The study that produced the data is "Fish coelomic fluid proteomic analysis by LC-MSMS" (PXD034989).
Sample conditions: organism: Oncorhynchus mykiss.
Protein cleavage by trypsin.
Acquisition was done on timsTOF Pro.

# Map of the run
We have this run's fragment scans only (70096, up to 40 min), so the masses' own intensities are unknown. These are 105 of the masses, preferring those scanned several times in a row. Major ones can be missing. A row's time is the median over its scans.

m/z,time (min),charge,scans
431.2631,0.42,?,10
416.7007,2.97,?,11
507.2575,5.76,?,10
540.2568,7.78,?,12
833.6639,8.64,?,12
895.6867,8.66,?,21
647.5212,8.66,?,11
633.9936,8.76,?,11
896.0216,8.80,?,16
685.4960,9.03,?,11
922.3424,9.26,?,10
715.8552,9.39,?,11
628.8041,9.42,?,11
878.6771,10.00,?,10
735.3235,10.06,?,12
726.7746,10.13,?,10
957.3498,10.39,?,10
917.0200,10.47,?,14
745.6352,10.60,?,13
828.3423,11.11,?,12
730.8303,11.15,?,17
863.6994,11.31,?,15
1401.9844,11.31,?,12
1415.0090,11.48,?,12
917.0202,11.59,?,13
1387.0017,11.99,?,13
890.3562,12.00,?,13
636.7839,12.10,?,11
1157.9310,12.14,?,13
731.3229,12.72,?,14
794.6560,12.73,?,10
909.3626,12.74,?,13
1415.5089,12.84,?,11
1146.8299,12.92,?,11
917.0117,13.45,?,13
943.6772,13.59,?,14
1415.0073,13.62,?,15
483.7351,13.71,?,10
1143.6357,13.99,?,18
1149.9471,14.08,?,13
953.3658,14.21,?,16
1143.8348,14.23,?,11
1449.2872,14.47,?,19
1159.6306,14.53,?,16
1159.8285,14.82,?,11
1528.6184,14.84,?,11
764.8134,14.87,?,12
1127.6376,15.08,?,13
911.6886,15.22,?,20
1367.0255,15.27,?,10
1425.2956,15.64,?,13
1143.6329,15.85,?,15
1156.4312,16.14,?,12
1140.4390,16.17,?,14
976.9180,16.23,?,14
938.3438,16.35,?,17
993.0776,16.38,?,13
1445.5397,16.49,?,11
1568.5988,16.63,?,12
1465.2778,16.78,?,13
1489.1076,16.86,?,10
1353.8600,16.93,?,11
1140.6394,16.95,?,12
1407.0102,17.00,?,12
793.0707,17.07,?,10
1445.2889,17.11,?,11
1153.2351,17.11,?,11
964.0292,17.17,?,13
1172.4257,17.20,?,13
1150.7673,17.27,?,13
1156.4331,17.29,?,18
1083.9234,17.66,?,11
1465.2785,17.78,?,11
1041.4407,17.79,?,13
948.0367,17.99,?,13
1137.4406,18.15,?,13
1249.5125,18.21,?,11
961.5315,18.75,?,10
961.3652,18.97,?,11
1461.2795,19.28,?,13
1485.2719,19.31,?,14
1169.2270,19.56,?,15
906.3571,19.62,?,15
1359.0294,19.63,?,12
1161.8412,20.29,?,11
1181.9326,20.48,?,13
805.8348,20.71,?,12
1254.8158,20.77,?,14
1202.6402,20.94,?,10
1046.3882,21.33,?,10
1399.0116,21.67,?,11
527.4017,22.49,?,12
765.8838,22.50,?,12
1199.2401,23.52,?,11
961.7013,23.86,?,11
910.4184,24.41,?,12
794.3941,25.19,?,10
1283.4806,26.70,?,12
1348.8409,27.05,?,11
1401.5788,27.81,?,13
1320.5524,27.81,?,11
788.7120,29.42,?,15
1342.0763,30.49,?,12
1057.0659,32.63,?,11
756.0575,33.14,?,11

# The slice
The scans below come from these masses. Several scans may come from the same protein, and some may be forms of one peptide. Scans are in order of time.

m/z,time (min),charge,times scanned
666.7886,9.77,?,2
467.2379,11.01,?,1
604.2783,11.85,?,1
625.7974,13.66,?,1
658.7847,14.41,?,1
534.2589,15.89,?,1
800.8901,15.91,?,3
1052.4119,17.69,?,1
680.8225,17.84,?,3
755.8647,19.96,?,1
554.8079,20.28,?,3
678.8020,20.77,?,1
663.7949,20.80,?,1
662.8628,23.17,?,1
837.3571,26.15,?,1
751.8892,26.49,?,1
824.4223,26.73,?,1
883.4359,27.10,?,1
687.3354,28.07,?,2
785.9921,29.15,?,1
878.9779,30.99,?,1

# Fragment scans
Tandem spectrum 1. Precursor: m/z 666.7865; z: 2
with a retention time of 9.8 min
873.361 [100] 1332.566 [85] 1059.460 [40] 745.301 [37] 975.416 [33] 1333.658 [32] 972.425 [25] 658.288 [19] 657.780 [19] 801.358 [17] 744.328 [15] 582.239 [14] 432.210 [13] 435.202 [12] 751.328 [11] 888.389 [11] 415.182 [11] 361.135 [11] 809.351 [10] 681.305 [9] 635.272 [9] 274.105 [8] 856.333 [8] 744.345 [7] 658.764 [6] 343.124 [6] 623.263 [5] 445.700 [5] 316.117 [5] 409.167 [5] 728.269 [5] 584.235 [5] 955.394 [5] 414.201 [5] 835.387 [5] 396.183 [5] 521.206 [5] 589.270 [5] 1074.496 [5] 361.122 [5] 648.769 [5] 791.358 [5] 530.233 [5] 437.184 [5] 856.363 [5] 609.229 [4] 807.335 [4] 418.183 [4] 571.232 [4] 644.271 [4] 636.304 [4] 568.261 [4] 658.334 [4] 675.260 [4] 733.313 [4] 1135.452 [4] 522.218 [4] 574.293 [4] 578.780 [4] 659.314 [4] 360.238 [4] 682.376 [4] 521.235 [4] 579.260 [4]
Match: SGESVQYM[+15.9949]C[+57.0215]QK (0.90)
Protein: Complement factor H1 protein (Q4QZ18, Oncorhynchus mykiss)
Assignments:
m/z 274.105: b3
m/z 343.124: b4-H2O
m/z 361.135: b4
m/z 435.202: y3
m/z 437.184: y6(2+)
m/z 530.233: y8(2+)
m/z 571.232: b6-NH3
m/z 582.239: y4
m/z 623.263: y10(2+)
m/z 657.780: precursor-H2O(2+)
m/z 658.288: precursor-H2O(2+) isotope
m/z 681.305: y5-CH4SO
m/z 728.269: y5-NH3
m/z 733.313: b7-H2O
m/z 745.301: y5
m/z 751.328: b7
m/z 856.333: y6-NH3
m/z 873.361: y6
m/z 955.394: y7-NH3
m/z 972.425: y7
m/z 1059.460: y8

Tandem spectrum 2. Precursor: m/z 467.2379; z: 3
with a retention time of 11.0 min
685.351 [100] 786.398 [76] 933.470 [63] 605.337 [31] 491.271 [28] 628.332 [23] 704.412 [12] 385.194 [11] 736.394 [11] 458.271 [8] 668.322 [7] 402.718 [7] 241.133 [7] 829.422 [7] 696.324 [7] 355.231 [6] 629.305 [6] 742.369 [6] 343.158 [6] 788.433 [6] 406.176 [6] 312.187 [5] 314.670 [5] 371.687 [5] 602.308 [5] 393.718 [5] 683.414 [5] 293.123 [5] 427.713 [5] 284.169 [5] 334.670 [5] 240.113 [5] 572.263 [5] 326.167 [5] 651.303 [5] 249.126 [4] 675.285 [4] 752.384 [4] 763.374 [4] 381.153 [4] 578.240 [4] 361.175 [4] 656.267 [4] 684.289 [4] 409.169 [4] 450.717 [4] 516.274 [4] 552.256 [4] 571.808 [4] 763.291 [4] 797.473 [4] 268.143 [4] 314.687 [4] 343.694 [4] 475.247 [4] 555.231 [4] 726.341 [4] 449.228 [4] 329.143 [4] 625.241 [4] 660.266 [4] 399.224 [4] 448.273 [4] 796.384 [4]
Match: no reliable match

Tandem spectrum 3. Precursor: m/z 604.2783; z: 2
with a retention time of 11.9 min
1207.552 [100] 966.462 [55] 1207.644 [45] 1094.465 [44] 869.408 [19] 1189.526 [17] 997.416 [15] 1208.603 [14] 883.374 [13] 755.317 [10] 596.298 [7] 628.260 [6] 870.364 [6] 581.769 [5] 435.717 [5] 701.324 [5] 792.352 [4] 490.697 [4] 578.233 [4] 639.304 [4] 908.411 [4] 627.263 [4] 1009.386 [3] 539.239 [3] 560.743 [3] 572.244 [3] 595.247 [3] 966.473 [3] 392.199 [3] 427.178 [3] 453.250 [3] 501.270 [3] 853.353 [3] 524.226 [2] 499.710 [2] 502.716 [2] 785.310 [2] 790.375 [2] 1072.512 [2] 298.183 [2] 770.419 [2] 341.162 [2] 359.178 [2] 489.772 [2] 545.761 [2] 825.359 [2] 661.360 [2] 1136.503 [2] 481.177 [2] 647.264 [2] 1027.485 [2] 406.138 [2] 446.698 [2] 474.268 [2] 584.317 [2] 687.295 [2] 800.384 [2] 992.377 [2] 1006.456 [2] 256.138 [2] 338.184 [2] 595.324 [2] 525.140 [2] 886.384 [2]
Match: LPNQQC[+57.0215]EYR (0.80)
Protein: ZP domain-containing protein (GSONMT00017268001, A0A060XMW1, Oncorhynchus mykiss), if the peptide is right
Assignments:
m/z 338.184: y2
m/z 453.250: b4
m/z 490.697: y7-NH3(2+)
m/z 627.263: y4
m/z 755.317: y5
m/z 853.353: b7-NH3
m/z 870.364: b7
m/z 883.374: y6
m/z 997.416: y7
m/z 1094.465: y8
m/z 1207.552: precursor

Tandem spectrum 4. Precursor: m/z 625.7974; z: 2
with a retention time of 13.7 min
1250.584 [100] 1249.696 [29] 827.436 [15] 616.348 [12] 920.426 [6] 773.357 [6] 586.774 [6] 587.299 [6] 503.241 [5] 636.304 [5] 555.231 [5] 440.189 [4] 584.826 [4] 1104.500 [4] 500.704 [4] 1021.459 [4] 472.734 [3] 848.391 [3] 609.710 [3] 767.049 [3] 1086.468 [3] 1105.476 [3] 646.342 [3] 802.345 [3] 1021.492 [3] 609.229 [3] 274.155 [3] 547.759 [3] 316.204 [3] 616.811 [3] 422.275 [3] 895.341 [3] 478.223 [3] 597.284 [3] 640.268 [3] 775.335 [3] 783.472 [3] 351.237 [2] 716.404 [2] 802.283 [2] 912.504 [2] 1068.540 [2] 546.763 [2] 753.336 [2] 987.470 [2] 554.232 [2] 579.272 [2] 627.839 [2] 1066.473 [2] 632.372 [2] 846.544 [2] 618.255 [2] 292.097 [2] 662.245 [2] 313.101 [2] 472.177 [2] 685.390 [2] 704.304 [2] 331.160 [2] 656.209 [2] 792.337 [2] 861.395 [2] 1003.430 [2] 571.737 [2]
Match: GTATFHC[+57.0215]DITK (0.90)
Protein: Ig-like domain-containing protein (A0A8K9X4K6, Oncorhynchus mykiss)
Assignments:
m/z 331.160: b4
m/z 478.223: b5
m/z 546.763: y9(2+)
m/z 597.284: y10(2+)
m/z 636.304: y5
m/z 773.357: y6
m/z 920.426: y7
m/z 1003.430: b9
m/z 1021.492: y8
m/z 1086.468: b10-H2O
m/z 1250.584: precursor

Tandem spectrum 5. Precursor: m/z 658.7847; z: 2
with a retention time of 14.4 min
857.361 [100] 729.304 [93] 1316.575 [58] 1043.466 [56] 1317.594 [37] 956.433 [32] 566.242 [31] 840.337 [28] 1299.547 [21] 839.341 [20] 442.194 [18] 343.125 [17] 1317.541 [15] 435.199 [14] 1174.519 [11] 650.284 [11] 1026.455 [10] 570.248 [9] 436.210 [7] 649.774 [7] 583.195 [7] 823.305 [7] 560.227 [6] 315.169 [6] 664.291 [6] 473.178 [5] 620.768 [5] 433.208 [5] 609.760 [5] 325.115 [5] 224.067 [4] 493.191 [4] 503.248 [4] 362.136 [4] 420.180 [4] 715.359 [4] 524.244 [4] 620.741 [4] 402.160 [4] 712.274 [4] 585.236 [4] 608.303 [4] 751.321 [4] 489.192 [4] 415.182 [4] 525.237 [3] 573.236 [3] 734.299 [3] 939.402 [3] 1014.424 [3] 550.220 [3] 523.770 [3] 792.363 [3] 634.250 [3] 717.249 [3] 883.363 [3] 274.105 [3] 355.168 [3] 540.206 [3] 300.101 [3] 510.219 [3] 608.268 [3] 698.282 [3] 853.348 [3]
Compared with scan 1, the neutral mass is about 16.00 Da lighter. Recurring here: that scan's b3, b7 and y3. Moved by the same mass: scan 1's y4 to 566.242, y5 to 729.304, y6 to 857.361, y7 to 956.433, y8 to 1043.466.
Match: SGESVQYMC[+57.0215]QK (0.99)
Protein: Complement factor H1 protein (Q4QZ18, Oncorhynchus mykiss)
Assignments:
m/z 274.105: b3
m/z 343.125: b4-H2O
m/z 435.199: y3
m/z 442.194: b5-H2O
m/z 566.242: y4
m/z 570.248: b6-H2O
m/z 583.195: internal QYMC[+57.0215]
m/z 649.774: precursor-H2O(2+)
m/z 712.274: y5-NH3
m/z 729.304: y5
m/z 734.299: b7-NH3
m/z 751.321: b7
m/z 840.337: y6-NH3
m/z 857.361: y6
m/z 939.402: y7-NH3
m/z 956.433: y7
m/z 1043.466: y8

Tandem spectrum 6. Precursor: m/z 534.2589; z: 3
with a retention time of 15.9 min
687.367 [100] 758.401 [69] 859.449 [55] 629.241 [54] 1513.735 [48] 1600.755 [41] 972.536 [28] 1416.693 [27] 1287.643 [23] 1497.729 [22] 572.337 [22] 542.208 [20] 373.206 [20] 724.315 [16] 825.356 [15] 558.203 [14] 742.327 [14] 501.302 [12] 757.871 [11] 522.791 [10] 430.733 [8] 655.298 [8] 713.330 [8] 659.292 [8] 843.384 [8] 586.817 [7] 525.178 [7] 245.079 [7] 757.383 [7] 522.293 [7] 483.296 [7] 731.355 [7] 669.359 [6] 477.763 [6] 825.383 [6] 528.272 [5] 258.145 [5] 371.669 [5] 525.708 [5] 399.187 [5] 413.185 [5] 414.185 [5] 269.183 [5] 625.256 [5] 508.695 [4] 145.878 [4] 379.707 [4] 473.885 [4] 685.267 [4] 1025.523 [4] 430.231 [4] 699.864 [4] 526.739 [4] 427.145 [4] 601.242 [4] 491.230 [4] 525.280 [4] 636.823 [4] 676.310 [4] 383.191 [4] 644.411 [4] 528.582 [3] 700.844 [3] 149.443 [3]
Match: SPEDEALTADAKPEK (0.99)
Protein: Antithrombin-III (serpinc1, A0A060WIC1, Oncorhynchus mykiss)
Assignments:
m/z 245.079: internal ED
m/z 258.145: y2-H2O
m/z 373.206: y3
m/z 379.707: y7(2+)
m/z 430.231: y8(2+)
m/z 477.763: y9-H2O(2+)
m/z 483.296: y4-H2O
m/z 501.302: y4
m/z 522.293: y10(2+)
m/z 528.582: precursor-NH3(3+)
m/z 542.208: internal PEDEA
m/z 558.203: b5
m/z 572.337: y5
m/z 586.817: y11(2+)
m/z 601.242: a6
m/z 629.241: b6
m/z 655.298: internal PEDEAL
m/z 669.359: y6-H2O
m/z 687.367: y6
m/z 724.315: b7-H2O
m/z 742.327: b7
m/z 757.383: y14(2+)
m/z 758.401: y7
m/z 825.356: b8-H2O
m/z 843.384: b8
m/z 859.449: y8
m/z 972.536: y9
m/z 1287.643: y12
m/z 1416.693: y13
m/z 1513.735: y14

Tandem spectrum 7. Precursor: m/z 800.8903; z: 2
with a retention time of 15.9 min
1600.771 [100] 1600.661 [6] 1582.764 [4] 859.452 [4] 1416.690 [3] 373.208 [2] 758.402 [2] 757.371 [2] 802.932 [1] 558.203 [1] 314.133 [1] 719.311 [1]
Same neutral mass as scan 6, in a different charge state and at about the same time. Recurring here: scan 6's b5, y3, y7, y8, y13 and y14(2+).
Match: SPEDEALTADAKPEK (0.90)
Protein: Antithrombin-III (serpinc1, A0A060WIC1, Oncorhynchus mykiss)
Assignments:
m/z 314.133: b3
m/z 373.208: y3
m/z 558.203: b5
m/z 757.371: y14(2+)
m/z 758.402: y7
m/z 859.452: y8
m/z 1416.690: y13
m/z 1600.771: precursor

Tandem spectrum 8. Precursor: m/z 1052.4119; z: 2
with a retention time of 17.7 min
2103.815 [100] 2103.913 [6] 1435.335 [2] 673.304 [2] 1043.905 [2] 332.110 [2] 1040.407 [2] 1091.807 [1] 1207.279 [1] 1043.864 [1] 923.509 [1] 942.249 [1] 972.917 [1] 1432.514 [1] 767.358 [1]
Match: GPC[+57.0215]EDVDEC[+57.0215]QGPSPC[+57.0215]PSGR (0.60)
Protein: Latent-transforming growth factor beta-binding protein 1 (A0A8K9VDD2, Oncorhynchus mykiss), if the peptide is right
Assignments:
m/z 673.304: y6
m/z 1043.905: precursor-NH3(2+)
m/z 2103.815: precursor

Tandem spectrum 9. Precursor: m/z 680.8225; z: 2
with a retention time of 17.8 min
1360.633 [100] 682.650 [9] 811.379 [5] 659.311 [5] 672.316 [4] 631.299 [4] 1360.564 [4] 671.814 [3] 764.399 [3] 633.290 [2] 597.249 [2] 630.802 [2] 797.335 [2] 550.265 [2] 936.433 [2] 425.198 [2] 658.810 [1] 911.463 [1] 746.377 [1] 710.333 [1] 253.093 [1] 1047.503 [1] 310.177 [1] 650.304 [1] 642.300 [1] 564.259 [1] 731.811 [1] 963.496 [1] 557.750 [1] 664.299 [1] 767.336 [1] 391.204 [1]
Match: TPDHVTIGDYDK (0.90)
Protein: Uncharacterized protein (LOC110490052, A0A060W652, Oncorhynchus mykiss)
Assignments:
m/z 425.198: y3
m/z 550.265: b5
m/z 597.249: y5
m/z 633.290: b6-H2O
m/z 671.814: precursor-H2O(2+)
m/z 672.316: precursor-NH3(2+)
m/z 710.333: y6
m/z 746.377: b7-H2O
m/z 764.399: b7
m/z 811.379: y7
m/z 936.433: b9
m/z 1047.503: y9
m/z 1360.633: precursor

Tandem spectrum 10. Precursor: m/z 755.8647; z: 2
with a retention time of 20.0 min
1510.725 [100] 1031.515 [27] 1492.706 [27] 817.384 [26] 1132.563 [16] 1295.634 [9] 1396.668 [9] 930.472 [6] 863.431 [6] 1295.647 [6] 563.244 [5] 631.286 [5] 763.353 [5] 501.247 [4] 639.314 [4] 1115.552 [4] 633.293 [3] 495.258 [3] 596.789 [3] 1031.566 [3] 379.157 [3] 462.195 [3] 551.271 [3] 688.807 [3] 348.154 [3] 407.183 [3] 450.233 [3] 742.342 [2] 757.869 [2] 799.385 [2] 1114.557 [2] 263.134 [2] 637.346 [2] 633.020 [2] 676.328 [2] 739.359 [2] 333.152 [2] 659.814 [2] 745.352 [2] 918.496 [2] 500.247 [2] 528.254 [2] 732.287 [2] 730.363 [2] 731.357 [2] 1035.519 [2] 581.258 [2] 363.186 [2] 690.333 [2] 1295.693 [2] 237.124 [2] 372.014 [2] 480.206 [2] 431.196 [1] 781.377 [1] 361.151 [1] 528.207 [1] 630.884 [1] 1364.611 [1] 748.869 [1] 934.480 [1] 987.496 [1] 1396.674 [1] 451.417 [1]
Match: NTYTTLSVMHSEK (0.99)
Protein: Hemoglobin subunit beta-4 (HBB4, C1BF45, Oncorhynchus mykiss) (or a close relative)
Assignments:
m/z 361.151: b3-H2O
m/z 363.186: y3
m/z 379.157: b3
m/z 462.195: b4-H2O
m/z 480.206: b4
m/z 500.247: y4
m/z 563.244: b5-H2O
m/z 581.258: b5
m/z 631.286: y5
m/z 639.314: y11-H2O(2+)
m/z 676.328: b6-H2O
m/z 690.333: y12-NH3(2+)
m/z 730.363: y6
m/z 763.353: b7-H2O
m/z 781.377: b7
m/z 799.385: y7-H2O
m/z 817.384: y7
m/z 930.472: y8
m/z 1031.515: y9
m/z 1114.557: y10-H2O
m/z 1115.552: y10-NH3
m/z 1132.563: y10
m/z 1295.634: y11
m/z 1364.611: b12
m/z 1396.674: y12
m/z 1510.725: precursor

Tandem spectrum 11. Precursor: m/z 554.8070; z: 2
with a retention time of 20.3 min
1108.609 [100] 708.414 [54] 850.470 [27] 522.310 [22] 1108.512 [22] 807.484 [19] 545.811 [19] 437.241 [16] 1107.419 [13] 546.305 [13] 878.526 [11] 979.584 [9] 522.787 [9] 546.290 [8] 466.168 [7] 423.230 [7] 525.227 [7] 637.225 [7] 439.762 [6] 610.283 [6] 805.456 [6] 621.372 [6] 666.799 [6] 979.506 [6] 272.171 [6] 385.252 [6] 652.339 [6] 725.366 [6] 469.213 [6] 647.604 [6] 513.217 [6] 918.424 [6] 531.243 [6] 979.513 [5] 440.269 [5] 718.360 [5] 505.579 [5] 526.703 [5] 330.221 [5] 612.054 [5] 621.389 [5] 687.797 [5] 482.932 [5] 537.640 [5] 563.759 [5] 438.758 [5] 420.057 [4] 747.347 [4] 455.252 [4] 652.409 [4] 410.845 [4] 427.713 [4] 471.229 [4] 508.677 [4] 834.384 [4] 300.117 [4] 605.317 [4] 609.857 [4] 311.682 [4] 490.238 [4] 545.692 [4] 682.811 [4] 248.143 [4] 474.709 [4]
Match: ETAVSVHLPR (0.99)
Protein: Antithrombin-III (serpinc1, A0A060WIC1, Oncorhynchus mykiss)
Assignments:
m/z 272.171: y2
m/z 385.252: y3
m/z 439.762: y8(2+)
m/z 522.310: y4
m/z 545.811: precursor-H2O(2+)
m/z 546.290: precursor-NH3(2+)
m/z 621.389: y5
m/z 708.414: y6
m/z 807.484: y7
m/z 878.526: y8
m/z 979.584: y9
m/z 1108.609: precursor

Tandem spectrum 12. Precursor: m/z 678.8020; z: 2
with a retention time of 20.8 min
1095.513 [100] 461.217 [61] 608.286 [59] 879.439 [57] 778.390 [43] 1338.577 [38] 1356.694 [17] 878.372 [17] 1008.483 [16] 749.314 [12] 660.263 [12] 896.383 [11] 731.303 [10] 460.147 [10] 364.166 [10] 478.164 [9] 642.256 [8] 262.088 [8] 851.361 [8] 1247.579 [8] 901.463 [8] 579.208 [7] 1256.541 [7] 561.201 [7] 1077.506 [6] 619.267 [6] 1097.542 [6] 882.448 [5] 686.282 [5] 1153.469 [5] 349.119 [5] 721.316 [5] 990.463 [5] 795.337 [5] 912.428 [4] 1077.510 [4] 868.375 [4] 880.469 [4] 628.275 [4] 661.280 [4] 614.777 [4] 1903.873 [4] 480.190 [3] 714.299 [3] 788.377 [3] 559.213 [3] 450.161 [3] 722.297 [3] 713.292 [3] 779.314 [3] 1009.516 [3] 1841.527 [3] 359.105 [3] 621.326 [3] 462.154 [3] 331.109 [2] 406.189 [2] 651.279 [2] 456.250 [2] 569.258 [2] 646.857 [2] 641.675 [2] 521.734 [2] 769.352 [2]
Match: TC[+57.0215]SETVAFPC[+57.0215]GK (0.99)
Protein: a variant or close relative of Uncharacterized protein (LOC110490052, A0A060W652, Oncorhynchus mykiss)
Assignments:
m/z 262.088: b2
m/z 331.109: b3-H2O
m/z 349.119: b3
m/z 364.166: y3
m/z 460.147: b4-H2O
m/z 461.217: y4
m/z 478.164: b4
m/z 561.201: b5-H2O
m/z 579.208: b5
m/z 608.286: y5
m/z 619.267: y11-H2O(2+)
m/z 628.275: y11(2+)
m/z 660.263: b6-H2O
m/z 721.316: a7
m/z 731.303: b7-H2O
m/z 749.314: b7
m/z 778.390: y7
m/z 878.372: b8-H2O
m/z 879.439: y8
m/z 896.383: b8
m/z 990.463: y9-H2O
m/z 1008.483: y9
m/z 1077.506: y10-H2O
m/z 1095.513: y10
m/z 1153.469: b10

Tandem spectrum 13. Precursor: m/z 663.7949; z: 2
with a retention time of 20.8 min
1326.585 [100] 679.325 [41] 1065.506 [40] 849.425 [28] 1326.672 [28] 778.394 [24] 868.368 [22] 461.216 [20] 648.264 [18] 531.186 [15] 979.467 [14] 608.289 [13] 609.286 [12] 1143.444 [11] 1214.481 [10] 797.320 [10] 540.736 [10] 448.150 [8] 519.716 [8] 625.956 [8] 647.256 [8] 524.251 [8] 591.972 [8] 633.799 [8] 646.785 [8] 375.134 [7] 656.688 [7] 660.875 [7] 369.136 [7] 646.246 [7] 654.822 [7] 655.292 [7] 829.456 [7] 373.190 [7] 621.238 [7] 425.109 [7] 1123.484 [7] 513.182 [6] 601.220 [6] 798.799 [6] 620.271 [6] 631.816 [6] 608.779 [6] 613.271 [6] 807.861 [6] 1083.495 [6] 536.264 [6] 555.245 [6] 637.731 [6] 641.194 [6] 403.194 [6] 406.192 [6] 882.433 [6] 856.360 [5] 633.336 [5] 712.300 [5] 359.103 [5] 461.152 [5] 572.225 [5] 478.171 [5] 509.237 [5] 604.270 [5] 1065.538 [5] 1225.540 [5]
Match: TC[+57.0215]SEAVAFPC[+57.0215]GK (0.99)
Protein: Uncharacterized protein (LOC110490052, A0A060W652, Oncorhynchus mykiss)
Assignments:
m/z 448.150: internal C[+57.0215]SEA
m/z 461.216: y4
m/z 524.251: y10-H2O(2+)
m/z 531.186: b5-H2O
m/z 604.270: y11-H2O(2+)
m/z 608.289: y5
m/z 613.271: y11(2+)
m/z 620.271: a6
m/z 648.264: b6
m/z 655.292: precursor-NH3(2+)
m/z 679.325: y6
m/z 778.394: y7
m/z 849.425: y8
m/z 1065.506: y10
m/z 1225.540: y11
m/z 1326.585: precursor

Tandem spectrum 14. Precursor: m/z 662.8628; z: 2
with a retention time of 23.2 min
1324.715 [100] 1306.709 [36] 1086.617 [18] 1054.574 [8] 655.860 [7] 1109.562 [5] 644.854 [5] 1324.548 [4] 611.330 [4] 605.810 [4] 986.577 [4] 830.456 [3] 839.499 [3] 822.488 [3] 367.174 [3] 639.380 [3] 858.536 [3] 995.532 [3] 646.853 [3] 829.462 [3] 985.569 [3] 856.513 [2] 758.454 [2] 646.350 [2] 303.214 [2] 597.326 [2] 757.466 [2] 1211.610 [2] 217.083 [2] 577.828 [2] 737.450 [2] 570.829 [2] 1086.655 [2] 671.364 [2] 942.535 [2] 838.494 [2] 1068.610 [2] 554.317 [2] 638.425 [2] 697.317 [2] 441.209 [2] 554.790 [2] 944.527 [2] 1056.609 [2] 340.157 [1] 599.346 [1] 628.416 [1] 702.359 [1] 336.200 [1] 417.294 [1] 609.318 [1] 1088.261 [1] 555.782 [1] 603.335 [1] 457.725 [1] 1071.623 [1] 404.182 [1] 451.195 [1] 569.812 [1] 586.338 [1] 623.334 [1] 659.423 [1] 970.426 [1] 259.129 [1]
Match: THTEVELLVQR (0.90)
Protein: Si:ch211-241f5.3 (LOC110538685, A0A8C7QK14, Oncorhynchus mykiss)
Assignments:
m/z 451.195: b4-H2O
m/z 603.335: y10-H2O(2+)
m/z 628.416: y5
m/z 697.317: b6
m/z 757.466: y6
m/z 839.499: y7-NH3
m/z 985.569: y8
m/z 1068.610: y9-H2O
m/z 1086.617: y9
m/z 1324.715: precursor

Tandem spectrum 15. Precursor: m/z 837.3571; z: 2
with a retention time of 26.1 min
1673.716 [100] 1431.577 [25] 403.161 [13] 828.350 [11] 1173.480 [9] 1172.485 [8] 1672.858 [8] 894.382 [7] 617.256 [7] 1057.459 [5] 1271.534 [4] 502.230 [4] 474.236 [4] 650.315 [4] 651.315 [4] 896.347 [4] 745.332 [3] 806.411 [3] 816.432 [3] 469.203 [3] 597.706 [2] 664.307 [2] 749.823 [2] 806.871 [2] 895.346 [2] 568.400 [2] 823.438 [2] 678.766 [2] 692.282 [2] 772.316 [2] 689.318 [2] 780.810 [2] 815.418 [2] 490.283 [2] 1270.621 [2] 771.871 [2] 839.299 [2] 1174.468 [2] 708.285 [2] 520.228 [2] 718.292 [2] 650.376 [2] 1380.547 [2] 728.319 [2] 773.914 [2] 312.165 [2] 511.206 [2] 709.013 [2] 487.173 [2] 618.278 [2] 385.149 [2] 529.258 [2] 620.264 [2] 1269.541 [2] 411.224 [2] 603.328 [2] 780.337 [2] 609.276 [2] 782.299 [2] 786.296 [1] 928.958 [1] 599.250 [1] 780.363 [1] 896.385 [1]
Match: LEC[+57.0215]VDYDEC[+57.0215]LTEK (0.99)
Protein: Latent-transforming growth factor beta-binding protein 1 (A0A8K9VDD2, Oncorhynchus mykiss)
Assignments:
m/z 385.149: b3-H2O
m/z 403.161: b3
m/z 474.236: a4
m/z 490.283: y4
m/z 502.230: b4
m/z 520.228: y8-H2O(2+)
m/z 599.250: b5-H2O
m/z 617.256: b5
m/z 650.315: y5
m/z 780.810: y12(2+)
m/z 828.350: precursor-H2O(2+)
m/z 894.382: y7
m/z 895.346: b7
m/z 1057.459: y8
m/z 1172.485: y9
m/z 1173.480: y9 isotope
m/z 1271.534: y10
m/z 1380.547: b11-H2O
m/z 1431.577: y11

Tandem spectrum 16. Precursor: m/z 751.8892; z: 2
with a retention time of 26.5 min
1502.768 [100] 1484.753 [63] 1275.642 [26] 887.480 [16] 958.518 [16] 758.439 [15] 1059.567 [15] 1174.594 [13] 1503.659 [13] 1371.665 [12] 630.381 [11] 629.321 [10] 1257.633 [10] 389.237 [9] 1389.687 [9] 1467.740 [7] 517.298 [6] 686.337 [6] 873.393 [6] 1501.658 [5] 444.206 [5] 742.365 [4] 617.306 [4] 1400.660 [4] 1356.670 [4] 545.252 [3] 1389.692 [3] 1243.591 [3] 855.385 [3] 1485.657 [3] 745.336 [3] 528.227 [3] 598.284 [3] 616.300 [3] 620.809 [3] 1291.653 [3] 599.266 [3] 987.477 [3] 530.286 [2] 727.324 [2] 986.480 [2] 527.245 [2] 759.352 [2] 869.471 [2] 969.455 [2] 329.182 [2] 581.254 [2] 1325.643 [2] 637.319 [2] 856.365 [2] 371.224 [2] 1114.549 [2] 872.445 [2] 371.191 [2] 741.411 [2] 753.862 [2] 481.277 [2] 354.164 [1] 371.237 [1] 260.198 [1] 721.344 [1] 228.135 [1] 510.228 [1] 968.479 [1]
Match: LNTDTAEQLQELK (0.99)
Protein: Si:ch211-194m7.5 (A0A8C7VWP9, Oncorhynchus mykiss)
Assignments:
m/z 228.135: b2
m/z 260.198: y2
m/z 329.182: b3
m/z 371.191: internal EQL
m/z 371.224: y3-H2O
m/z 389.237: y3
m/z 444.206: b4
m/z 517.298: y4
m/z 527.245: b5-H2O
m/z 528.227: b5-NH3
m/z 530.286: y9(2+)
m/z 545.252: b5
m/z 598.284: b6-H2O
m/z 599.266: b6-NH3
m/z 616.300: b6
m/z 629.321: y11-H2O(2+)
m/z 630.381: y5
m/z 686.337: y12-H2O(2+)
m/z 727.324: b7-H2O
m/z 741.411: y6-NH3
m/z 745.336: b7
m/z 758.439: y6
m/z 855.385: b8-H2O
m/z 856.365: b8-NH3
m/z 869.471: y7-H2O
m/z 873.393: b8
m/z 887.480: y7
m/z 958.518: y8
m/z 968.479: b9-H2O
m/z 969.455: b9-NH3
m/z 986.480: b9
m/z 987.477: b9 isotope
m/z 1059.567: y9
m/z 1114.549: b10
m/z 1174.594: y10
m/z 1243.591: b11
m/z 1257.633: y11-H2O
m/z 1275.642: y11
m/z 1356.670: b12
m/z 1371.665: y12-H2O
m/z 1389.687: y12
m/z 1502.768: precursor

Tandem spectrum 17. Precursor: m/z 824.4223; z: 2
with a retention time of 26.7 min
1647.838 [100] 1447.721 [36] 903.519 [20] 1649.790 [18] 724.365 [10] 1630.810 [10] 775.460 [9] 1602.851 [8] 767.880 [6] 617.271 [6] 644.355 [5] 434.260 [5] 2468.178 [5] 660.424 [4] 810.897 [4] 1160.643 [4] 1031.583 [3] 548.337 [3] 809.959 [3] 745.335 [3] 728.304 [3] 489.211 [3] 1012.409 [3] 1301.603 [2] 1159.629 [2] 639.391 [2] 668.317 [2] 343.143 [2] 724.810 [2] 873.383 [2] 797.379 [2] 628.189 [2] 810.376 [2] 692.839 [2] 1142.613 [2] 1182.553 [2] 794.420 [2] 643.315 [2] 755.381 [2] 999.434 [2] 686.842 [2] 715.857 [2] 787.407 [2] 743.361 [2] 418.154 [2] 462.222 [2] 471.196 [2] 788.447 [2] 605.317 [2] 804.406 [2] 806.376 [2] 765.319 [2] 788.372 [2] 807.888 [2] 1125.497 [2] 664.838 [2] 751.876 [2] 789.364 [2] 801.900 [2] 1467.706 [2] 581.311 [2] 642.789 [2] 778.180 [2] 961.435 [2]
Match: ISC[+57.0215]QQQGADLLSVTK (0.99)
Protein: Mannose receptor C-type 2 (LOC110538158, A0A8C7W7L0, Oncorhynchus mykiss)
Assignments:
m/z 343.143: b3-H2O
m/z 434.260: y4
m/z 471.196: b4-H2O
m/z 489.211: b4
m/z 617.271: b5
m/z 644.355: y12(2+)
m/z 660.424: y6
m/z 715.857: y13-NH3(2+)
m/z 724.365: y13(2+)
m/z 728.304: b6-NH3
m/z 745.335: b6
m/z 767.880: y14(2+)
m/z 775.460: y7
m/z 873.383: b8
m/z 903.519: y9
m/z 1031.583: y10
m/z 1142.613: y11-NH3
m/z 1159.629: y11
m/z 1301.603: b12
m/z 1447.721: y13
m/z 1647.838: precursor

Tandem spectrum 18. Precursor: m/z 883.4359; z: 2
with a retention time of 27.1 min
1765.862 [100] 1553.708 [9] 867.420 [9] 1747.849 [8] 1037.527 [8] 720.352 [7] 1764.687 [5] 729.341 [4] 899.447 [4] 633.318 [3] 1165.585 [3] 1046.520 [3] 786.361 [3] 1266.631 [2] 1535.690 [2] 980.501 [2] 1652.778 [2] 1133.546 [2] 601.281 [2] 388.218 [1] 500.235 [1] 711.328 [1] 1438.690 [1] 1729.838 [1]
Match: IVDGDTQGLFSGSTGPSK (0.99)
Protein: Cadherin-1 (A0A8C7QRC8, Oncorhynchus mykiss)
Assignments:
m/z 388.218: y4
m/z 500.235: b5
m/z 601.281: b6
m/z 633.318: y7
m/z 711.328: b7-H2O
m/z 720.352: y8
m/z 729.341: b7
m/z 786.361: b8
m/z 867.420: y9
m/z 899.447: b9
m/z 980.501: y10
m/z 1037.527: y11
m/z 1046.520: b10
m/z 1133.546: b11
m/z 1165.585: y12
m/z 1266.631: y13
m/z 1438.690: y15
m/z 1535.690: y16-H2O
m/z 1553.708: y16
m/z 1652.778: y17
m/z 1765.862: precursor

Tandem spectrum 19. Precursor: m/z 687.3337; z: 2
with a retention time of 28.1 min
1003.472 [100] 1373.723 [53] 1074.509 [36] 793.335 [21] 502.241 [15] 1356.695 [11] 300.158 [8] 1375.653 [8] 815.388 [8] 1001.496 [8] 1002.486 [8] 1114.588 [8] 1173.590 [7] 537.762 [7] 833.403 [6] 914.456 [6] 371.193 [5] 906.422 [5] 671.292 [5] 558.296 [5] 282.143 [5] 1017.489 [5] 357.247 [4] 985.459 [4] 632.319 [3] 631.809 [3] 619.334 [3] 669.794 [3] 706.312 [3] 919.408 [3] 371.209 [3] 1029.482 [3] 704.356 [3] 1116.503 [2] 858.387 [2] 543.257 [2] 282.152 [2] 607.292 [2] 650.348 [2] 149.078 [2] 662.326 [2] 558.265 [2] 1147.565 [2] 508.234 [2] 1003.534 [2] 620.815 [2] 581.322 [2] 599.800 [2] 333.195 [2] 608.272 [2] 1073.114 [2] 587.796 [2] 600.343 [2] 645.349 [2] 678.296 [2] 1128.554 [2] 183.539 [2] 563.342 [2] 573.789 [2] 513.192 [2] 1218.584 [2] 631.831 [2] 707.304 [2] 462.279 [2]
Match: EAVAPLSDEEWK (0.99)
Protein: Peptidase M20 dimerisation domain-containing protein (LOC110511684, A0A8C7TPS2, Oncorhynchus mykiss)
Assignments:
m/z 282.143: b3-H2O
m/z 300.158: b3
m/z 333.195: y2
m/z 371.193: b4
m/z 502.241: y8(2+)
m/z 537.762: y9(2+)
m/z 581.322: b6
m/z 650.348: b7-H2O
m/z 671.292: internal PLSDEE
m/z 706.312: y5
m/z 793.335: y6
m/z 906.422: y7
m/z 985.459: y8-H2O
m/z 1003.472: y8
m/z 1074.509: y9
m/z 1173.590: y10

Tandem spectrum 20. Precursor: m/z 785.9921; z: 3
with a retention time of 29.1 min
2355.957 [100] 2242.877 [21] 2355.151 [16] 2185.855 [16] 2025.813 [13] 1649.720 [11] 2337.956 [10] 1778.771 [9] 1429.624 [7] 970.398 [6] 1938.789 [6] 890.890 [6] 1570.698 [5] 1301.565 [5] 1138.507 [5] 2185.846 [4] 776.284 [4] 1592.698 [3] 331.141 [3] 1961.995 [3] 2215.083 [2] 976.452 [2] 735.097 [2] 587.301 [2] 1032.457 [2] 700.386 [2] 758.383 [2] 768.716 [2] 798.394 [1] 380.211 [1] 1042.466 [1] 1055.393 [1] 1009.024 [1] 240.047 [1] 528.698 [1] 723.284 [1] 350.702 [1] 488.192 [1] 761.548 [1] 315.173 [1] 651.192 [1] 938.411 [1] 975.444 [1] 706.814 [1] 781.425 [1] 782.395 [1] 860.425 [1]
Match: IGC[+57.0215]SC[+57.0215]EGYQYYDC[+57.0215]IHAGFR (0.99)
Protein: Fibulin 2 (GSONMT00054069001, A0A060X1A2, Oncorhynchus mykiss)
Assignments:
m/z 331.141: b3
m/z 350.702: y6(2+)
m/z 587.301: y5
m/z 700.386: y6
m/z 706.814: y11-NH3(2+)
m/z 860.425: y7
m/z 975.444: y8
m/z 1055.393: b9
m/z 1138.507: y9
m/z 1301.565: y10
m/z 1429.624: y11
m/z 1592.698: y12
m/z 1649.720: y13
m/z 1778.771: y14
m/z 1938.789: y15
m/z 2025.813: y16
m/z 2185.855: y17
m/z 2242.877: y18
m/z 2355.957: precursor

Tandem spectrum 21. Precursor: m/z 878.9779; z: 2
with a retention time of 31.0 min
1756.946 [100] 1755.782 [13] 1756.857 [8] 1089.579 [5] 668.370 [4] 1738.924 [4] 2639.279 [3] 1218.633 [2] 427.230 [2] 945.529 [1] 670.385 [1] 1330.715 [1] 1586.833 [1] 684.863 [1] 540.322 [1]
Match: LGAGGALQGSQSLEVLEK (0.90)
Protein: Ig-like domain-containing protein (A0A674DR90, Salmo trutta)
Assignments:
m/z 427.230: b6
m/z 540.322: b7
m/z 668.370: b8
m/z 945.529: y8
m/z 1089.579: y10
m/z 1330.715: y12
m/z 1586.833: y16
m/z 1756.946: precursor

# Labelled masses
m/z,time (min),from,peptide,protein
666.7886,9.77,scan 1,SGESVQYM[+15.9949]C[+57.0215]QK,Complement factor H1 protein (Q4QZ18)
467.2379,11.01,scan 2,unlabelled,-
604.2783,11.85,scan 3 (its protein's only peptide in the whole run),LPNQQC[+57.0215]EYR (uncertain),"ZP domain-containing protein (A0A060XMW1), if the peptide is right (rests on one peptide)"
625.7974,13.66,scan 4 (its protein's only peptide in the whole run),GTATFHC[+57.0215]DITK,Ig-like domain-containing protein (A0A8K9X4K6) (rests on one peptide)
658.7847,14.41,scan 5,SGESVQYMC[+57.0215]QK,Complement factor H1 protein (Q4QZ18)
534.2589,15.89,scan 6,SPEDEALTADAKPEK,serpinc1
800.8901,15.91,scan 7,SPEDEALTADAKPEK,serpinc1
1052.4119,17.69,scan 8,GPC[+57.0215]EDVDEC[+57.0215]QGPSPC[+57.0215]PSGR (uncertain),"Latent-transforming growth factor beta-binding protein 1 (A0A8K9VDD2), if the peptide is right"
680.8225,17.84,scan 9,TPDHVTIGDYDK,Uncharacterized protein (A0A060W652)
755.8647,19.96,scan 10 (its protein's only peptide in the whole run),NTYTTLSVMHSEK,HBB4 (or a close relative) (rests on one peptide)
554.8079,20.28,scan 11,ETAVSVHLPR,serpinc1
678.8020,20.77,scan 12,TC[+57.0215]SETVAFPC[+57.0215]GK,a variant or close relative of Uncharacterized protein (A0A060W652)
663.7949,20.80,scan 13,TC[+57.0215]SEAVAFPC[+57.0215]GK,Uncharacterized protein (A0A060W652)
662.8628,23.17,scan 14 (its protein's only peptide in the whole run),THTEVELLVQR,Si:ch211-241f5.3 (A0A8C7QK14) (rests on one peptide)
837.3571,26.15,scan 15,LEC[+57.0215]VDYDEC[+57.0215]LTEK,Latent-transforming growth factor beta-binding protein 1 (A0A8K9VDD2)
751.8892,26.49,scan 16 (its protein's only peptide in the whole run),LNTDTAEQLQELK,Si:ch211-194m7.5 (A0A8C7VWP9) (rests on one peptide)
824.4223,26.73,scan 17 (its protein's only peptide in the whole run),ISC[+57.0215]QQQGADLLSVTK,Mannose receptor C-type 2 (A0A8C7W7L0) (rests on one peptide)
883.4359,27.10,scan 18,IVDGDTQGLFSGSTGPSK,Cadherin-1 (A0A8C7QRC8)
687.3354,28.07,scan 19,EAVAPLSDEEWK,Peptidase M20 dimerisation domain-containing protein (A0A8C7TPS2)
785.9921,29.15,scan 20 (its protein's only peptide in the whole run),IGC[+57.0215]SC[+57.0215]EGYQYYDC[+57.0215]IHAGFR,Fibulin 2 (A0A060X1A2) (rests on one peptide)
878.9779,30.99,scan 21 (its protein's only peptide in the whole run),LGAGGALQGSQSLEVLEK,Ig-like domain-containing protein (A0A674DR90) (rests on one peptide)

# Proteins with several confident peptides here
- Scans 6, 7 and 11: 2 peptides of Antithrombin-III (serpinc1, A0A060WIC1, Oncorhynchus mykiss). These scans cover residues 85-99 and 374-383 of its 493 residues.
- Scans 9, 12 and 13: 3 peptides of Uncharacterized protein (LOC110490052, A0A060W652, Oncorhynchus mykiss) or of its close relatives.